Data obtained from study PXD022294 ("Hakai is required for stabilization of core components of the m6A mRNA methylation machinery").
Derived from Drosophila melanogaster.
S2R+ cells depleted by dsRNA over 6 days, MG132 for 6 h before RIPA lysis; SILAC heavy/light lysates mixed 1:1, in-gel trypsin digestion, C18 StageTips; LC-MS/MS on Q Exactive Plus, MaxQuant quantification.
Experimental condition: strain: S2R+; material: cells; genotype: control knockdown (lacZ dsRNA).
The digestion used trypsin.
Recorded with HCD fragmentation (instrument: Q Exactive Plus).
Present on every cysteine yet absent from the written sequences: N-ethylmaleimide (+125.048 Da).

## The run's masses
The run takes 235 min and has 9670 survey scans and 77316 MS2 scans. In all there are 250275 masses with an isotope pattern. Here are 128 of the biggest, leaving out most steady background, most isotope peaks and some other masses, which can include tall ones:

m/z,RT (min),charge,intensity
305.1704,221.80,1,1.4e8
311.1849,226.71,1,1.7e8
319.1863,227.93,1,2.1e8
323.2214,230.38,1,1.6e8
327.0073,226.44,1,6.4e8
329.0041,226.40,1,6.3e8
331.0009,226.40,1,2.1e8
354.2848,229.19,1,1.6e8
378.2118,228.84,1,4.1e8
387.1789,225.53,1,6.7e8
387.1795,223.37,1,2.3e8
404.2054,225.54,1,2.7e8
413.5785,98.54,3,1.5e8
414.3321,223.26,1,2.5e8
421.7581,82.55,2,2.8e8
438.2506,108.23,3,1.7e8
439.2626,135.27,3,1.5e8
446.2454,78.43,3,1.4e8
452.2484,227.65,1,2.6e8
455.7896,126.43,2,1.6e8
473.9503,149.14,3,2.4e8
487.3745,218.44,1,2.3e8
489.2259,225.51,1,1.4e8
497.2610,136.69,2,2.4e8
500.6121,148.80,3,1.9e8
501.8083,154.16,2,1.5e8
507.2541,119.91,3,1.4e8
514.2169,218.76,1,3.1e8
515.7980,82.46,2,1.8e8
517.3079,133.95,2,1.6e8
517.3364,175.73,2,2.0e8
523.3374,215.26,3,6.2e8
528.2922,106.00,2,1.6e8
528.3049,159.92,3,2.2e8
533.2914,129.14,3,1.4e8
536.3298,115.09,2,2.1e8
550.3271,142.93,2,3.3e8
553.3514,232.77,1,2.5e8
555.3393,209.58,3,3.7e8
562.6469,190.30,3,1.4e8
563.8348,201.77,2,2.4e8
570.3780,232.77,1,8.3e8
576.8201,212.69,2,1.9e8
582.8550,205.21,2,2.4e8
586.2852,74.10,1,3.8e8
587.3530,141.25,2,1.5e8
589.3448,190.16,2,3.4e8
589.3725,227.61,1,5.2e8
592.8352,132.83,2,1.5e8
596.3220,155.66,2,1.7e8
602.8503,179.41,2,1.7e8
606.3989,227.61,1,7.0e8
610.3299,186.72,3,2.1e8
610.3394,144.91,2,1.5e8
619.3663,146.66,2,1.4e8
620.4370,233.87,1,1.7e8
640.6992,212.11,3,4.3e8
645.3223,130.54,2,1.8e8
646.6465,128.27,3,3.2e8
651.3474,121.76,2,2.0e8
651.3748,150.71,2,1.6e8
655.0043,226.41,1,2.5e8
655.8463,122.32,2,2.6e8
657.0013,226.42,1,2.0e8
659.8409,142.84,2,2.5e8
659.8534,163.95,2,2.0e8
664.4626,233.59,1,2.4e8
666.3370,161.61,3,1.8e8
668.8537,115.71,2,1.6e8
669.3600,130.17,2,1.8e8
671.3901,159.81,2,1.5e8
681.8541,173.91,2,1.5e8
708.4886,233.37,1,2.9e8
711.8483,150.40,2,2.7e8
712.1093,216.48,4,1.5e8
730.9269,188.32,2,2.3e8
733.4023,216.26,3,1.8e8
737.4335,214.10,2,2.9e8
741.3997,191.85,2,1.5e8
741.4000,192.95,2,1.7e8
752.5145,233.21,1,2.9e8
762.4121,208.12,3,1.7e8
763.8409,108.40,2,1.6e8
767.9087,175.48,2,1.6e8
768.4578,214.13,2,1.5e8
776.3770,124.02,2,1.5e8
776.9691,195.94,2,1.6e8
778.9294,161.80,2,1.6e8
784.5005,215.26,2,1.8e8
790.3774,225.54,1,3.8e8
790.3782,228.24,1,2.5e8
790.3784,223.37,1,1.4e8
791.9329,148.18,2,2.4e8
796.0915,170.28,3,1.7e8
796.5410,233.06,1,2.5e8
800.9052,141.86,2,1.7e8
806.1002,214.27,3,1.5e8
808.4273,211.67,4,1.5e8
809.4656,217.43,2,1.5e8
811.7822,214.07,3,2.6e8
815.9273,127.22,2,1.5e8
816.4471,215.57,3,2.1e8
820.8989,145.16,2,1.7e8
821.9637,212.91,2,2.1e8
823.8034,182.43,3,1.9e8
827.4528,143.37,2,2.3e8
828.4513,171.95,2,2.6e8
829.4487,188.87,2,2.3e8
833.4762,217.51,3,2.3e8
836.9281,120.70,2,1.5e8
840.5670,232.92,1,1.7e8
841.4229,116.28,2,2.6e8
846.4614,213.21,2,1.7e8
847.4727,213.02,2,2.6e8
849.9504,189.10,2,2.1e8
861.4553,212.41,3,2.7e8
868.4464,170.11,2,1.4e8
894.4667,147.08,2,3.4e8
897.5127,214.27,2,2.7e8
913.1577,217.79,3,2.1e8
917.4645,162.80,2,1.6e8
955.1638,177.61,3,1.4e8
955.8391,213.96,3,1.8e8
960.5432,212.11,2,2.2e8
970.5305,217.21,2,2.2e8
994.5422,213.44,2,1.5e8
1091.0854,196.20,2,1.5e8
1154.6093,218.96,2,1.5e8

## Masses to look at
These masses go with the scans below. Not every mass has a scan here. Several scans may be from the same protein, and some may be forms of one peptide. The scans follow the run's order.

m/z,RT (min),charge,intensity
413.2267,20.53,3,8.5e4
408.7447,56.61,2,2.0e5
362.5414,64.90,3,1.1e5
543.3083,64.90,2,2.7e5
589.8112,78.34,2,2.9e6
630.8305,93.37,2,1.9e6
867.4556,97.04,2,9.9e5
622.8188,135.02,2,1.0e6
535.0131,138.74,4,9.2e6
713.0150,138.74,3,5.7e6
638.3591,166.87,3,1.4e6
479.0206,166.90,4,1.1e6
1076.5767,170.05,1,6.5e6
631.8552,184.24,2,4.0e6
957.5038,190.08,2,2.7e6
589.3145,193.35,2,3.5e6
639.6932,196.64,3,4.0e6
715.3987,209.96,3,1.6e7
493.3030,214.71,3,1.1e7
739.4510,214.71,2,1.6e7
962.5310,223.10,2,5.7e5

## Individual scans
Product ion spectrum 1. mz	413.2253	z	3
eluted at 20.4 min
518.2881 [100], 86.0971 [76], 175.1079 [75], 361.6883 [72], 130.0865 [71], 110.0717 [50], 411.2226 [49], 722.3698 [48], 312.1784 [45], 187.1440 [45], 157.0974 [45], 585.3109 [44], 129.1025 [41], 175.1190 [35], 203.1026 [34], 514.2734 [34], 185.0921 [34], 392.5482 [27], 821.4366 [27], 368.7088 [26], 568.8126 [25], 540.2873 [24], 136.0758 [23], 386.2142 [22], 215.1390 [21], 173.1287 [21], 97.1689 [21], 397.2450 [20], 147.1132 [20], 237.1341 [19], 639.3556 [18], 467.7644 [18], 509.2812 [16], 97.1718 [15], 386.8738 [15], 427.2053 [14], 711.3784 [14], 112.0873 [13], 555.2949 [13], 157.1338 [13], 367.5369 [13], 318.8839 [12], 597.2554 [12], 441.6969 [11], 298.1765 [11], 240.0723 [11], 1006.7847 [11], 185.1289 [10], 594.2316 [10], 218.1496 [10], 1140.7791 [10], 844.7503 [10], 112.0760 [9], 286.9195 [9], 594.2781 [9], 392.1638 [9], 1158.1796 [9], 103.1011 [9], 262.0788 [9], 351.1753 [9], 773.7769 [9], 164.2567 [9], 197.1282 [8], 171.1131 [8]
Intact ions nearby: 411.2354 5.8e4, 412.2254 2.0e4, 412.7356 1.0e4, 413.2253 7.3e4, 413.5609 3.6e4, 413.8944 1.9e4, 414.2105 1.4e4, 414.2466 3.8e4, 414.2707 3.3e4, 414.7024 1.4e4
Peak labels:
175.12: y1 +R
514.27: y4 +THT
585.31: y5 +A
722.37: y6 +H
361.69: y6^2+
821.44: y7 +V
411.22: y7^2+
467.76: y8^2+ +I
518.29: y9^2+ +T
568.81: y10^2+ +T
203.10: b2 +TT
509.28: y9-18^2+
185.09: b2-18
175.11: a2
187.14: internal TI-28
197.13: internal TI-18
215.14: internal TI
237.13: internal VH
86.10: immonium L/I
110.07: immonium H
112.09: immonium R-17
Candidate sequences: {"TTTIVHATHTR": "98%"}
Probable co-eluting peptide: SPVIDHR [z=2] - y2 312.18, b4 397.25, y3 427.21, y4 540.29, y5 639.36

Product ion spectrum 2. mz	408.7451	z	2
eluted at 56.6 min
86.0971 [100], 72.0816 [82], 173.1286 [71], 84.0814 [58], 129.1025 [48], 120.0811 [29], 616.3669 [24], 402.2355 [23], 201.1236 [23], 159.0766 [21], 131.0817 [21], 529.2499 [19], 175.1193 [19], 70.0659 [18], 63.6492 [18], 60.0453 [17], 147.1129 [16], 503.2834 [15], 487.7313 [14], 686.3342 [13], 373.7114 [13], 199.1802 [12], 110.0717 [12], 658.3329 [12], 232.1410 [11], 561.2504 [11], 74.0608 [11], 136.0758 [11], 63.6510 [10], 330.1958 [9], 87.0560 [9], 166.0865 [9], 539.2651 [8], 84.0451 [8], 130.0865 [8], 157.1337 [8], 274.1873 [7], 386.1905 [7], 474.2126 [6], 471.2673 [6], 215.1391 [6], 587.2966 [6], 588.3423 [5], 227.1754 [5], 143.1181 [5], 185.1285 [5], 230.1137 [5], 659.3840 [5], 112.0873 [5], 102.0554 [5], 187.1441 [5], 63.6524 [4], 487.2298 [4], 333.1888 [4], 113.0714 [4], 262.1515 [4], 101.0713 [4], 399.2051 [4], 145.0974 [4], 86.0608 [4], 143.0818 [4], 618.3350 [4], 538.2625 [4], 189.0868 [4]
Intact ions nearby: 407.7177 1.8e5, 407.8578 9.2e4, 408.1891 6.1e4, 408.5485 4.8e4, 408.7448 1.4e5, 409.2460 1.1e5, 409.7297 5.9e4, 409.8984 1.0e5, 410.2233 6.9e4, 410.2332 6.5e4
Peak labels:
147.11: y1 +K
402.24: y4 +PSA
503.28: y5 +T
616.37: y6 +I
201.12: b2 +SL
129.10: y1-18
130.09: y1-17
60.05: a1
173.13: a2
70.07: immonium P
74.06: immonium T
84.08: immonium K-17
86.10: immonium L/I
Candidate sequences: {"SLITPSAK": "98%"}
Probable co-eluting peptide: SAAIACR [z=2] - b2 159.08, y1 175.12, b3 230.11, y3 474.21, y4 587.30, y5 658.33

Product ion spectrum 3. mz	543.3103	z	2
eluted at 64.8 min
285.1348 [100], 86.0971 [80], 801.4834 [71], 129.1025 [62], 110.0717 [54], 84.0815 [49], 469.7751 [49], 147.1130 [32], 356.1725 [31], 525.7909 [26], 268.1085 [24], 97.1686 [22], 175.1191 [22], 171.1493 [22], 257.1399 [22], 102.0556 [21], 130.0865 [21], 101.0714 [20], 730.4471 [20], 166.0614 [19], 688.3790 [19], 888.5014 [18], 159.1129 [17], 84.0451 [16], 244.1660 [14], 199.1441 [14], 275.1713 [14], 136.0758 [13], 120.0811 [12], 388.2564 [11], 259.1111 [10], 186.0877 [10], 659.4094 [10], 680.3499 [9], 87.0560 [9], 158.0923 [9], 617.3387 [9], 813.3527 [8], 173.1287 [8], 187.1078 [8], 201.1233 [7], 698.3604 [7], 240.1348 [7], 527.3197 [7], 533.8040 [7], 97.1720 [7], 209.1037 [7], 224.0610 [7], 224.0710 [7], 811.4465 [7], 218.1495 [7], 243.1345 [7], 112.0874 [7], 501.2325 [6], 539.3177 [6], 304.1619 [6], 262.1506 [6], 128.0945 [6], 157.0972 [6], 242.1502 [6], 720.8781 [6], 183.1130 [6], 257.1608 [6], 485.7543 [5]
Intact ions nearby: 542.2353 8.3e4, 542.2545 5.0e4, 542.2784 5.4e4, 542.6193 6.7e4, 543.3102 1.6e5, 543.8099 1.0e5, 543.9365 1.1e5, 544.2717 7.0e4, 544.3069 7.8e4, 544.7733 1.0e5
Peak labels:
147.11: y1 +K
275.17: y2 +Q
388.26: y3 +L
659.41: y6 +ATV
730.45: y7 +A
801.48: y8 +A
469.78: y9^2+ +H
285.13: b2 +FH
356.17: b3 +A
698.36: b7
811.45: b8 +L
129.10: y1-18
130.09: y1-17
257.16: y2-18
680.35: b7-18
257.14: a2
173.13: internal TV-28
183.11: internal TV-18
201.12: internal TV
209.10: internal HA
242.15: internal LQ
84.05: immonium Q-17
84.08: immonium K-17
86.10: immonium L/I
101.07: immonium Q
110.07: immonium H
120.08: immonium F
Candidate sequences: {"FHAAATVLQK": "99%"}

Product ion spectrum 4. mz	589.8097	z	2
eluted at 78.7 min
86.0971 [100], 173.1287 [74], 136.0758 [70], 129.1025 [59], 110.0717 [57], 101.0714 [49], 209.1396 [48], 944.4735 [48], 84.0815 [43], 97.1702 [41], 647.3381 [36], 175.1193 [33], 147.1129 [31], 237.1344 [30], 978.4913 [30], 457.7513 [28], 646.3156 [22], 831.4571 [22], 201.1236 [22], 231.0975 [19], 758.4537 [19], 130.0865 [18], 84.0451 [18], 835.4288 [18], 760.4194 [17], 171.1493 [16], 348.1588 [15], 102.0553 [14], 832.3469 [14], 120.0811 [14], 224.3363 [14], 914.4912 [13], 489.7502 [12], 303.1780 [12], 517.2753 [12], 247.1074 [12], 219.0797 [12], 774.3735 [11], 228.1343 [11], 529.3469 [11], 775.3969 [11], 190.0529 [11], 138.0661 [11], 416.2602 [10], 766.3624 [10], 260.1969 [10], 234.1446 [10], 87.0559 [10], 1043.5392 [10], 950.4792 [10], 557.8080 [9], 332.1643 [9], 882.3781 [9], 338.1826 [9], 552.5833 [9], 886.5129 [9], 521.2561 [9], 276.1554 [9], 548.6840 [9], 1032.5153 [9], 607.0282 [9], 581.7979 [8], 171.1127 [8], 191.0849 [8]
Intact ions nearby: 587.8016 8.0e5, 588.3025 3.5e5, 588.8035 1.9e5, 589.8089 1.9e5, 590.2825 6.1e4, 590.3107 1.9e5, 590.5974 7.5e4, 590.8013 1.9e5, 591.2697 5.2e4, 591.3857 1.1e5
Peak labels:
147.11: y1 +K
276.16: y2 +E
647.34: y6
760.42: y7 +L
831.46: y8 +A
978.49: y9 +M[Oxidation]
489.75: y9^2+
201.12: b2 +SI
348.16: b3 +M[Oxidation]
129.10: y1-18
130.09: y1-17
914.49: y9-64
457.75: y9-64^2+
173.13: a2
557.81: prec-64^2+
332.16: internal IM[Oxidation]A
84.05: immonium E-18
84.08: immonium K-17
86.10: immonium L/I
101.07: immonium Q
102.06: immonium E
Candidate sequences: {"SIM[Oxidation]ALSQGVEK": "99%"}
Probable co-eluting peptide: EYQTQLIQR [z=2] - y1 175.12, y2 303.18, y3 416.26, y4 529.35, y6 758.45, y7 886.51

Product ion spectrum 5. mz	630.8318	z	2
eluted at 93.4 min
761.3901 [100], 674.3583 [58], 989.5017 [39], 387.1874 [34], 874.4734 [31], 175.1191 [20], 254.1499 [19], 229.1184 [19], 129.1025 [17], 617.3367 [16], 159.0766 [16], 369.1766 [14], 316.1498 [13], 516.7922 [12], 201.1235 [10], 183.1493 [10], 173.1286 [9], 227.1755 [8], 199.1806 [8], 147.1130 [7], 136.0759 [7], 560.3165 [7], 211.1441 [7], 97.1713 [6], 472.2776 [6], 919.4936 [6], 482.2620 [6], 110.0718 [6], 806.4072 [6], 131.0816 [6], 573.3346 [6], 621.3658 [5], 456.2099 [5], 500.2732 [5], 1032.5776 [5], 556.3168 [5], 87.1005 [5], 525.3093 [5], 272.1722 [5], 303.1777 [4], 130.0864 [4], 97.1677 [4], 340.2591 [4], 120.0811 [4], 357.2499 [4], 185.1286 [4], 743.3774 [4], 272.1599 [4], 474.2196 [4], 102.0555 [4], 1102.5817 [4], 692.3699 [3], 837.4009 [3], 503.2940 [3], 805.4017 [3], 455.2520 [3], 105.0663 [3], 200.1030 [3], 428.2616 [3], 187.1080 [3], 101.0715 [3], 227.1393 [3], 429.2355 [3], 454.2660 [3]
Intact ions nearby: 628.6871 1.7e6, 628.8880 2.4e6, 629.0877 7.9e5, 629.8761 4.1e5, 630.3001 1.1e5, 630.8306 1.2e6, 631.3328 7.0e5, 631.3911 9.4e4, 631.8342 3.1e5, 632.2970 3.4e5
Peak labels:
175.12: y1 +R
303.18: y2 +Q
503.29: y4 +SL
560.32: y5 +G
617.34: y6 +G
674.36: y7 +G
761.39: y8 +S
874.47: y9 +L
989.50: y10 +D
1102.58: y11 +I
159.08: b2 +AS
272.16: b3 +I
387.19: b4 +D
500.27: b5 +L
743.38: y8-18
254.15: b3-18
369.18: b4-18
482.26: b5-18
131.08: a2
472.28: a5
173.13: internal SI-28
201.12: internal SI
229.12: internal ID
316.15: internal SID
429.24: internal SIDL
101.07: immonium Q
Candidate sequences: {"ASIDLSGGGSLQR": "99%"}

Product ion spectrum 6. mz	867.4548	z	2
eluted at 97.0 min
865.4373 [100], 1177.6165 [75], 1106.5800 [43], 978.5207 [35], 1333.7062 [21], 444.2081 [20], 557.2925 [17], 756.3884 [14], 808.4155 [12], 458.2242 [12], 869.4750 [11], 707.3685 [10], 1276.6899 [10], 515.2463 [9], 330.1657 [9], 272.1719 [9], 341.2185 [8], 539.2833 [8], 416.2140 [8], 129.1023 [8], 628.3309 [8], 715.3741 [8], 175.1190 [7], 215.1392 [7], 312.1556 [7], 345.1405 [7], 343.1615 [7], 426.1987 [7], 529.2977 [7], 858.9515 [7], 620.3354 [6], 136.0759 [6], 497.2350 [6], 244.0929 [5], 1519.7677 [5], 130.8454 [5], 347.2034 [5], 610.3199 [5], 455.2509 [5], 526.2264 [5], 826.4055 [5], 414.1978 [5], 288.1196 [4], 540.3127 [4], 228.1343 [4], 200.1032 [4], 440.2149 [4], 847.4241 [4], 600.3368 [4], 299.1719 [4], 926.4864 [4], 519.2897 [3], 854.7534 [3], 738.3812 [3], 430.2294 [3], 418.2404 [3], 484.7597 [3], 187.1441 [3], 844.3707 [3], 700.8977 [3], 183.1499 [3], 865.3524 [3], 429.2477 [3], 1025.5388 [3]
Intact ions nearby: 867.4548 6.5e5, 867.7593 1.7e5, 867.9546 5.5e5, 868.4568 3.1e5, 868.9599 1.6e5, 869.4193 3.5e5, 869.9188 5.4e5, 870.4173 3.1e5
Peak labels:
175.12: y1 +R
347.20: y3 +TA
418.24: y4 +A
519.29: y5 +T
620.34: y6 +T
707.37: y7 +S
808.42: y8 +T
865.44: y9 +G
978.52: y10 +I
1106.58: y11 +Q
1177.62: y12 +A
1276.69: y13 +V
1333.71: y14 +G
1519.77: y16 +DA
215.14: b2 +IT
330.17: b3 +D
458.22: b5 +AG
557.29: b6 +V
628.33: b7 +A
756.39: b8 +Q
869.48: b9 +I
926.49: b10 +G
847.42: y9-18
312.16: b3-18
440.21: b5-18
539.28: b6-18
610.32: b7-18
738.38: b8-18
187.14: a2
430.23: a5
529.30: a6
600.34: a7
200.10: internal AQ
228.13: internal AGV
244.09: internal DAG
288.12: internal TDA
299.17: internal VAQ
343.16: internal DAGV
345.14: internal TDAG
Candidate sequences: {"ITDAGVAQIGTSTTATAR": "99%"}

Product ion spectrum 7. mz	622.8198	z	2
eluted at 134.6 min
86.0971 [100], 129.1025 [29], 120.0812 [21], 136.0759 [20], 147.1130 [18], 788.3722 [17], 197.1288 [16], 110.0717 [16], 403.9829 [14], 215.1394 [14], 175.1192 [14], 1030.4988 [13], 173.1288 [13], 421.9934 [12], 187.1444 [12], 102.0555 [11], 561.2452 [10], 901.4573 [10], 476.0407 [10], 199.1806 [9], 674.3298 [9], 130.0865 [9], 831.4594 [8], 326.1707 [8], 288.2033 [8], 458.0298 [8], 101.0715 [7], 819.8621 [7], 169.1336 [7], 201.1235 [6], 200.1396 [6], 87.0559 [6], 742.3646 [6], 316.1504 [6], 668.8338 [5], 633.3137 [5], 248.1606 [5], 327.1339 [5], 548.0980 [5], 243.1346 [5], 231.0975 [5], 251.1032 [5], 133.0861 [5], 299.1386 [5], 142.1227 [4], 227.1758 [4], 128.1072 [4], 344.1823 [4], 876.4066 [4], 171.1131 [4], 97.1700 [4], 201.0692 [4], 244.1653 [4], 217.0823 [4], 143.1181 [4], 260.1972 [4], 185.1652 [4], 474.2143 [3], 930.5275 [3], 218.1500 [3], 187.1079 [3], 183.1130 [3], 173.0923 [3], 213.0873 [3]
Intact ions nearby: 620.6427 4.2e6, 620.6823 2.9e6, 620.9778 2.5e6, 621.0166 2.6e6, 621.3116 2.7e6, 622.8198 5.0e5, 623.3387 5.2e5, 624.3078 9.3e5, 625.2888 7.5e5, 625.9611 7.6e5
Peak labels:
175.12: y1 +R
474.21: y3 +AC
561.25: y4 +S
674.33: y5 +L
788.37: y6 +N
901.46: y7 +L
1030.50: y8 +E
215.14: b2 +LT
344.18: b3 +E
197.13: b2-18
326.17: b3-18
187.14: a2
86.10: immonium L/I
87.06: immonium N
102.06: immonium E
Candidate sequences: {"LTELNLSACR": "99%"}

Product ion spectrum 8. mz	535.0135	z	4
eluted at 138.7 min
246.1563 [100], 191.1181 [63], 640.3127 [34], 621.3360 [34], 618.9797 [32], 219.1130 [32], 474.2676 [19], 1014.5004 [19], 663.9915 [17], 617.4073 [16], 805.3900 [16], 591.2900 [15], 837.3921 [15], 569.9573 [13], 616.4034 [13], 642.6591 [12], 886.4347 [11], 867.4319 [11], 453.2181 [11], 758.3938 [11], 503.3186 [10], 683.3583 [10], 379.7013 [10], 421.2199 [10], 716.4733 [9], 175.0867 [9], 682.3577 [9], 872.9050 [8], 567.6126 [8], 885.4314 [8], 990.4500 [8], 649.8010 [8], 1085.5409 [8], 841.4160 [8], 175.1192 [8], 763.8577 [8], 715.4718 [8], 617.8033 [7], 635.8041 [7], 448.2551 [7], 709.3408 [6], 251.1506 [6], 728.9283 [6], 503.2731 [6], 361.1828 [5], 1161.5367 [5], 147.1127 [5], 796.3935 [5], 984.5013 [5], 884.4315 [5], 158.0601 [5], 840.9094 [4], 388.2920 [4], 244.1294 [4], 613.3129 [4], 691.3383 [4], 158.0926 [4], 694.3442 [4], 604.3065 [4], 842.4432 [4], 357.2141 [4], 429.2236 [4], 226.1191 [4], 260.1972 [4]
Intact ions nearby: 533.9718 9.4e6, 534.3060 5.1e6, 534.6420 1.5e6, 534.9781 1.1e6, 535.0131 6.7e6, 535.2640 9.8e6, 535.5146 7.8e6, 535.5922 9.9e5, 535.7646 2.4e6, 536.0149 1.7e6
Peak labels:
175.12: y1 +R
246.16: y2 +A
361.18: y3 +D
474.27: y4 +I
621.34: y5 +F
758.39: y6 +H
379.70: y6^2+
453.22: y7^2+ +M[Oxidation]
567.61: y14^3+
886.43: y15^2+ +A
591.29: y15^3+
640.31: y16^3+ +F
663.99: y17^3+ +A
219.11: b2 +FA
158.09: y1-17
604.31: y5-17
421.22: y7-64^2+
191.12: a2
503.27: internal FAQR
Candidate sequences: {"FAFAQRPELGDM[Oxidation]HFIDAR": "99%"}

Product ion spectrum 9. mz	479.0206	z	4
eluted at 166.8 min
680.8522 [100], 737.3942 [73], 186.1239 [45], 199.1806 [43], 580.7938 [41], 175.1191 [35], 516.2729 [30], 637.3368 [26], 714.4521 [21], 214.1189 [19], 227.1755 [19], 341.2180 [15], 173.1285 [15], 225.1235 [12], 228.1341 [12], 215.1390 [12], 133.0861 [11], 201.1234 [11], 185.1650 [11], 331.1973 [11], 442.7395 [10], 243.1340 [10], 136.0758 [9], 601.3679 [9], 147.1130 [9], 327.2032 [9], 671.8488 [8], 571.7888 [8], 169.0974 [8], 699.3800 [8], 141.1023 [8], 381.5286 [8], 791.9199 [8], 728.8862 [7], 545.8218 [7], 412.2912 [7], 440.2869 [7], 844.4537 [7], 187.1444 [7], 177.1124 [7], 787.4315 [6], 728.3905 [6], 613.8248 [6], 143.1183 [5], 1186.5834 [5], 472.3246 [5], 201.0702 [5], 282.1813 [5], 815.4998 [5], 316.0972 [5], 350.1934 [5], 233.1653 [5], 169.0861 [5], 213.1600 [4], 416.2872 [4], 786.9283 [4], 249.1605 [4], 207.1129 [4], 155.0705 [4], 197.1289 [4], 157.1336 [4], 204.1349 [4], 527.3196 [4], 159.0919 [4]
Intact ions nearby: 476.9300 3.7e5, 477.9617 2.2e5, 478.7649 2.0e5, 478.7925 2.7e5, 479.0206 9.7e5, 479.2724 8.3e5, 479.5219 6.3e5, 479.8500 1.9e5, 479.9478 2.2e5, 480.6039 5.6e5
Peak labels:
175.12: y1 +R
442.74: y7^2+
516.27: y8^2+ +F
580.79: y9^2+ +E
637.34: y10^2+ +L
680.85: y11^2+ +S
737.39: y12^2+ +I
786.93: y13^2+ +V
227.18: b2 +LL
341.22: b3 +N
440.29: b4 +V
571.79: y9-18^2+
671.85: y11-18^2+
728.39: y12-18^2+
728.89: y12-17^2+
199.18: a2
412.29: a4
173.13: internal IS-28
185.17: internal VI-28
186.12: internal NV-28
201.12: internal IS
213.16: internal VI
214.12: internal NV
215.14: internal LE-28
225.12: internal LE-18
228.13: internal LN
243.13: internal LE
327.20: internal LNV
787.43: y13^2+ isotope
Candidate sequences: {"LLNVISLEFSHTRLDR": "99%"}

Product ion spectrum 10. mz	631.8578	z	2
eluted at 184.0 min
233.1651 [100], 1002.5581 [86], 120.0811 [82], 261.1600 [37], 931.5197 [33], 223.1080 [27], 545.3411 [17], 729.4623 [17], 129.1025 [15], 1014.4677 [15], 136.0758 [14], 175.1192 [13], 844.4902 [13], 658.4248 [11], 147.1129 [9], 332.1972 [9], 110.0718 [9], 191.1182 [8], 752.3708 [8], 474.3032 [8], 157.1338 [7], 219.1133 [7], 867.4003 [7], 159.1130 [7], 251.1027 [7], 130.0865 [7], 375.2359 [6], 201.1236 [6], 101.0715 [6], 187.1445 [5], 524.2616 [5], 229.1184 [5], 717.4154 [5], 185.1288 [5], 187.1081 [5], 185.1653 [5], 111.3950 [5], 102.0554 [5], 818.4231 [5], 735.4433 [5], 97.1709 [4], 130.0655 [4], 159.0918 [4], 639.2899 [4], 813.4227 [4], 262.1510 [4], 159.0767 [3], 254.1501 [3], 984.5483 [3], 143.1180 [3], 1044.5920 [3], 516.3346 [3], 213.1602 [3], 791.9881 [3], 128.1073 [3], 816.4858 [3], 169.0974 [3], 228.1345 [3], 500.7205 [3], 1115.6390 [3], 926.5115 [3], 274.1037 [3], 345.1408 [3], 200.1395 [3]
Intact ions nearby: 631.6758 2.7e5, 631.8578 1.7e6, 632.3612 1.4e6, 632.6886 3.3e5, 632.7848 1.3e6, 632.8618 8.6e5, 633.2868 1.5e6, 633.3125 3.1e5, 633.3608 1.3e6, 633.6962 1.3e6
Peak labels:
175.12: y1 +R
262.15: y2 +S
375.24: y3 +L
474.30: y4 +V
545.34: y5 +A
658.42: y6 +L
729.46: y7 +A
844.49: y8 +D
931.52: y9 +S
1002.56: y10 +A
1115.64: y11 +I
261.16: b2 +FI
332.20: b3 +A
984.55: y10-18
233.17: a2
157.13: internal IA-28
159.08: internal AS
185.13: internal IA
185.17: internal VL-28
201.12: internal LS
213.16: internal VL
274.10: internal ASD
345.14: internal ASDA
120.08: immonium F
Candidate sequences: {"FIASDALAVLSR": "99%"}

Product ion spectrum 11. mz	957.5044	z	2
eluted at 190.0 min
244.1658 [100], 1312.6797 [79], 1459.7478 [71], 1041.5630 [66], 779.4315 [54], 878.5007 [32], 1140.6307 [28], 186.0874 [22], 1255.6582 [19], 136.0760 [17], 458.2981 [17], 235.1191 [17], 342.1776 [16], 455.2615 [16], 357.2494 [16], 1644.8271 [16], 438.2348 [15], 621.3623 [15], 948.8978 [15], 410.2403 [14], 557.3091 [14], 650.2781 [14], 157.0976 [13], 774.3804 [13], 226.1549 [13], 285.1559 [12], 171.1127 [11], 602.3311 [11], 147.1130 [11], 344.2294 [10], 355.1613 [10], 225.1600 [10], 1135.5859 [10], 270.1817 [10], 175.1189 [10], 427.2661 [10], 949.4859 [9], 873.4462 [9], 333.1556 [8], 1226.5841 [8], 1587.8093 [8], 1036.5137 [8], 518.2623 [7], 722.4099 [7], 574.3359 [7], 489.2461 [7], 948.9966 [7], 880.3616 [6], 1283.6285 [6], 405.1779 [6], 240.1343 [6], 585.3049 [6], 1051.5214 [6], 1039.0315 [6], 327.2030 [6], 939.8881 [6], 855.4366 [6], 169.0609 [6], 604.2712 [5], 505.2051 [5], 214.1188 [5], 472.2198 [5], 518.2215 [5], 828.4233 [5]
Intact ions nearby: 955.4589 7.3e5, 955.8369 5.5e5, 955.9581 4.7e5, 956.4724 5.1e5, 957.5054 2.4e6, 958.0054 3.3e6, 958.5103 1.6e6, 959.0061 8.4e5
Peak labels:
147.11: y1 +K
244.17: y2 +P
357.25: y3 +L
458.30: y4 +T
621.36: y5 +Y
722.41: y6 +T
779.43: y7 +G
878.50: y8 +V
1041.56: y9 +Y
1140.63: y10 +V
1255.66: y11 +D
1312.68: y12 +G
1459.75: y13 +F
1587.81: y14 +Q
1644.83: y15 +G
171.11: b2 +IG
270.18: b3 +V
327.20: b4 +G
455.26: b5 +Q
602.33: b6 +F
774.38: b8 +GD
873.45: b9 +V
1036.51: b10 +Y
1135.59: b11 +V
226.15: y2-18
438.23: b5-17
585.30: b6-17
855.44: b9-18
427.27: a5
574.34: a6
949.00: prec-17^2+
157.10: internal GV
186.09: internal GQ
214.12: internal GVG
285.16: internal VGQ
333.16: internal GQF
342.18: internal GVGQ
136.08: immonium Y
Candidate sequences: {"IGVGQFGDVYVGTYTLPK": "99%"}

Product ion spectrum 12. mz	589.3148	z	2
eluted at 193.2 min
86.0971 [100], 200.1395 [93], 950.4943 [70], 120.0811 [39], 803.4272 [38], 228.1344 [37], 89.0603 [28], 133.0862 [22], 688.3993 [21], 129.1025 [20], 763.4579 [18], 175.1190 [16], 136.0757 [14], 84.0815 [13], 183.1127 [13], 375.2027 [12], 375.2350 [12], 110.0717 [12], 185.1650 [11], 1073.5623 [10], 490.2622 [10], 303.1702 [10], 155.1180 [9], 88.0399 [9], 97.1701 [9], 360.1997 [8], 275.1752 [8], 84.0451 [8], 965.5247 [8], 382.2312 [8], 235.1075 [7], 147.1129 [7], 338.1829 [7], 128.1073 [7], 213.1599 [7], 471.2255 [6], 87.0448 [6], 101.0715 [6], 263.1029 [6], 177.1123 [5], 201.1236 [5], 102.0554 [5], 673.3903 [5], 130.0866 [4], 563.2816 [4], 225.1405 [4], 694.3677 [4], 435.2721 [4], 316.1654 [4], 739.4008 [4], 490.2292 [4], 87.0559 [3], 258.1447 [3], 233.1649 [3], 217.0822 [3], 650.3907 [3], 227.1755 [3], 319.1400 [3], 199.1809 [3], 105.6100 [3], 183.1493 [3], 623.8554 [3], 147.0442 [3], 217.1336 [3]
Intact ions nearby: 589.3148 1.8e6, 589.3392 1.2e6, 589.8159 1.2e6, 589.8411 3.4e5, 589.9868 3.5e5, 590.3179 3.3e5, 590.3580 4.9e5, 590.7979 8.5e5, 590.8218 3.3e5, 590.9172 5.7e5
Peak labels:
175.12: y1 +R
375.24: y3 +SI
490.26: y4 +D
688.40: y6 +VV
803.43: y7 +D
950.49: y8 +F
228.13: b2 +NL
375.20: b3 +F
490.23: b4 +D
87.06: a1
200.14: a2
183.11: internal SI-18
201.12: internal SI
235.11: internal FD-28
263.10: internal FD
86.10: immonium L/I
88.04: immonium D
120.08: immonium F
Candidate sequences: {"NLFDVVDSIR": "99%"}

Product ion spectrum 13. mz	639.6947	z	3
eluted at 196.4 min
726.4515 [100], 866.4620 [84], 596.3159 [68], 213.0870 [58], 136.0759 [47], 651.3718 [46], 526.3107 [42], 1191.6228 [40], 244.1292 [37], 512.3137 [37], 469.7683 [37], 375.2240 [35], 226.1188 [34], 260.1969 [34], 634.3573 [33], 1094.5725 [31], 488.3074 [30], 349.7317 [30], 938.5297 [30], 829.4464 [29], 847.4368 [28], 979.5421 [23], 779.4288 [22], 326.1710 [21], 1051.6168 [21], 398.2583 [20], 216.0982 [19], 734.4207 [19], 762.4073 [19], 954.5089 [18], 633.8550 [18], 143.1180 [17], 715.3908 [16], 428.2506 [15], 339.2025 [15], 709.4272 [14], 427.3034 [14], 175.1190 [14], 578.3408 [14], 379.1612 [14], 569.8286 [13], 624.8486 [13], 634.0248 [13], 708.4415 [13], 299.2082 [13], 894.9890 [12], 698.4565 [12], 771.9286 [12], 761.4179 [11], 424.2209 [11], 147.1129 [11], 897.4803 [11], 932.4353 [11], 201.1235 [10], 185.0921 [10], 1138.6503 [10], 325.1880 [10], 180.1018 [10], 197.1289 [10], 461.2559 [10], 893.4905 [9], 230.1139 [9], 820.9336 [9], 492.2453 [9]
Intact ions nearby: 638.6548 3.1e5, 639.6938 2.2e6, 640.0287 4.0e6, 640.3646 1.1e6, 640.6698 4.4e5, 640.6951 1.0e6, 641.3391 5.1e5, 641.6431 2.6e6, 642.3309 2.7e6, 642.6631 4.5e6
Peak labels: none
Candidate sequences: unassigned

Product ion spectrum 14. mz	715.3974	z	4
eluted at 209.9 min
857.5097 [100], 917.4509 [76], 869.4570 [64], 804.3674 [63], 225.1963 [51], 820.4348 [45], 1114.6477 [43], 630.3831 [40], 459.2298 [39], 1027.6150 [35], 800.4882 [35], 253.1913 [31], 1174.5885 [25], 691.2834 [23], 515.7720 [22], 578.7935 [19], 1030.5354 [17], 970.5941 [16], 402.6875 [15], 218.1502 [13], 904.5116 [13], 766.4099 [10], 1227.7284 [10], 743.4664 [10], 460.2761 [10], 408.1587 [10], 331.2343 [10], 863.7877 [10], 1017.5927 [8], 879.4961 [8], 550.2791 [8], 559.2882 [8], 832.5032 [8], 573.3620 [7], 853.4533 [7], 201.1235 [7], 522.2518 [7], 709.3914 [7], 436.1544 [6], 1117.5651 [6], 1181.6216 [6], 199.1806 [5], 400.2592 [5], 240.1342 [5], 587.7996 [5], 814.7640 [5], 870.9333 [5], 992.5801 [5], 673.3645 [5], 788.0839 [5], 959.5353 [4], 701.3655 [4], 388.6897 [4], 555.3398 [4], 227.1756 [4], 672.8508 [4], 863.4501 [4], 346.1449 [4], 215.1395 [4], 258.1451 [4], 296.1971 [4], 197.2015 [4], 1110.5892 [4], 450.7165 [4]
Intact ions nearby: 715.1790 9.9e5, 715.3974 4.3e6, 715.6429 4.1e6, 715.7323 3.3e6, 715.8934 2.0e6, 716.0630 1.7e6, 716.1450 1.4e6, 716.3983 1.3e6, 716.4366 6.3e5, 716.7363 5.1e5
Peak labels: none
Candidate sequences: no reliable match
A peptide near this m/z would explain some peaks: RM[Oxidation]ANSDILLSGLGGLGLEIAK [z=3] - y2 218.15, y3 331.23, y4 460.28, y5 573.36, y6 630.38, b6 691.28, y7 743.47, y8 800.49, b7 804.37, y9 857.51, b8 917.45, y10 970.59, y11 1027.62, b9 1030.54, y12 1114.65, b10 1117.57, b11 1174.59, y13 1227.73

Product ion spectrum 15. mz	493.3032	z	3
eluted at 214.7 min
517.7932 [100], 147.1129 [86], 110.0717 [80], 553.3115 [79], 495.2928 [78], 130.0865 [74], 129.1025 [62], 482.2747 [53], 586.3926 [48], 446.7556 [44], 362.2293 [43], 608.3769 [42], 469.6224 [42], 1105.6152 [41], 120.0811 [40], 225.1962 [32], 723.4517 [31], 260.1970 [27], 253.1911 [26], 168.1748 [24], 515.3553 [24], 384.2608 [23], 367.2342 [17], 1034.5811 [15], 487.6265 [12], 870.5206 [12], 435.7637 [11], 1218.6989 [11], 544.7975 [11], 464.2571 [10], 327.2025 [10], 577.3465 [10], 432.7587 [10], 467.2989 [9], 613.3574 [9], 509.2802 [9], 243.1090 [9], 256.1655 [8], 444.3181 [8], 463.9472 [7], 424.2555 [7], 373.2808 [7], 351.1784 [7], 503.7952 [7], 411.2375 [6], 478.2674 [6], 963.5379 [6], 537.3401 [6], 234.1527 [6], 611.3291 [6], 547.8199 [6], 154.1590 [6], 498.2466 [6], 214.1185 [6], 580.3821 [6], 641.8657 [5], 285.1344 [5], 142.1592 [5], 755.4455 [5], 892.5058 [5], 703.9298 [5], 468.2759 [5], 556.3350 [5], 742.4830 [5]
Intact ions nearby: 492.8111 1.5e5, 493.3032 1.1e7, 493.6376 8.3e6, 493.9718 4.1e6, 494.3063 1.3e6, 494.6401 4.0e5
Peak labels:
147.11: y1 +K
260.20: y2 +I
373.28: y3 +L
444.32: y4 +A
214.12: b2 +NV
1034.58: b10
1105.62: b11 +A
1218.70: b12 +L
129.10: y1-18
130.09: y1-17
487.63: prec-17^3+
Candidate sequences: {"NVPSLVLDPVALIK": "90%"}

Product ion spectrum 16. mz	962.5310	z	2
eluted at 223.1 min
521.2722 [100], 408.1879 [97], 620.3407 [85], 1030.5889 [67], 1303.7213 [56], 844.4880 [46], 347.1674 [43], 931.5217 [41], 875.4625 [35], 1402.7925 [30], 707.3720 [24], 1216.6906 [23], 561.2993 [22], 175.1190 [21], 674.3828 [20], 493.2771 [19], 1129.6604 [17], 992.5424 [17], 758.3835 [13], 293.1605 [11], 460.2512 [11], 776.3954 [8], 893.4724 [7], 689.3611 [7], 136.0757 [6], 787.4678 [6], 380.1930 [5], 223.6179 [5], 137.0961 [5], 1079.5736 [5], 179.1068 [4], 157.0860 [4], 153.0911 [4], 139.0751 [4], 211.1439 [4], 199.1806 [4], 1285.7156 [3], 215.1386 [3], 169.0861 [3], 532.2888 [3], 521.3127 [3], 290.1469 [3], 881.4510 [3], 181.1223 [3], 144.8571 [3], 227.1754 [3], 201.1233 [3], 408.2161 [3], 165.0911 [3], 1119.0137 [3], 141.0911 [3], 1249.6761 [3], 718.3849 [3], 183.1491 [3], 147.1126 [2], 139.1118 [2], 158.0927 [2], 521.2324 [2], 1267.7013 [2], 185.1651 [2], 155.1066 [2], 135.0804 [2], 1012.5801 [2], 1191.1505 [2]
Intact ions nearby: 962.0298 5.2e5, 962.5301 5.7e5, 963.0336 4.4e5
Peak labels: none
Candidate sequences: no reliable match

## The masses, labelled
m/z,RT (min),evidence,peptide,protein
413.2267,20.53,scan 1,TTTIVHATHTR,asp
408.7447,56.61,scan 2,SLITPSAK,Fak
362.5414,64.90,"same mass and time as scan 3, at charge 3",FHAAATVLQK,asp
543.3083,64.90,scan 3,FHAAATVLQK,asp
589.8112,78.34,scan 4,SIM[Oxidation]ALSQGVEK,Fak
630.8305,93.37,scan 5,ASIDLSGGGSLQR,Fak
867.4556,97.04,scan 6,ITDAGVAQIGTSTTATAR,Kdm2
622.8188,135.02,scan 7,LTELNLSACR,Kdm2
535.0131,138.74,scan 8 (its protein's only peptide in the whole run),FAFAQRPELGDM[Oxidation]HFIDAR,"Uncharacterized protein, isoform B (Q7KUX2) (rests on one peptide)"
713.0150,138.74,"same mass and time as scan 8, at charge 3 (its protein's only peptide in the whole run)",FAFAQRPELGDM[Oxidation]HFIDAR,"Uncharacterized protein, isoform B (Q7KUX2) (rests on one peptide)"
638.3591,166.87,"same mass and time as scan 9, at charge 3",LLNVISLEFSHTRLDR,Kdm2
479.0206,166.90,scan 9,LLNVISLEFSHTRLDR,Kdm2
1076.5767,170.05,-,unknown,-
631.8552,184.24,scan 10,FIASDALAVLSR,asp
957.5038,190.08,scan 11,IGVGQFGDVYVGTYTLPK,Fak
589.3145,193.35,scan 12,NLFDVVDSIR,Fak
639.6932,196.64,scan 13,unknown,-
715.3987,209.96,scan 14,unknown,-
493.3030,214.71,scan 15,NVPSLVLDPVALIK,Kdm2
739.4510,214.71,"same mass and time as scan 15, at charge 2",NVPSLVLDPVALIK,Kdm2
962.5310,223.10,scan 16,unknown,-

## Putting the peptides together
- Scans 1, 3 and 10: 3 peptides of Protein abnormal spindle (asp, Q9VC45). These scans cover residues 338-348, 972-981 and 1750-1761 of its 1954 residues.
- Scans 2, 4, 5, 11 and 12: 5 peptides of Focal adhesion kinase (Fak, Q9U5Y2). These scans cover residues 455-480, 963-973, 1062-1071 and 1145-1157 of its 1198 residues.
- Scans 6, 7, 9 and 15: 4 peptides of JmjC domain-containing histone demethylation protein 1 (Kdm2, Q9VHH9). These scans cover residues 172-187, 425-438 and 1250-1277 of its 1345 residues.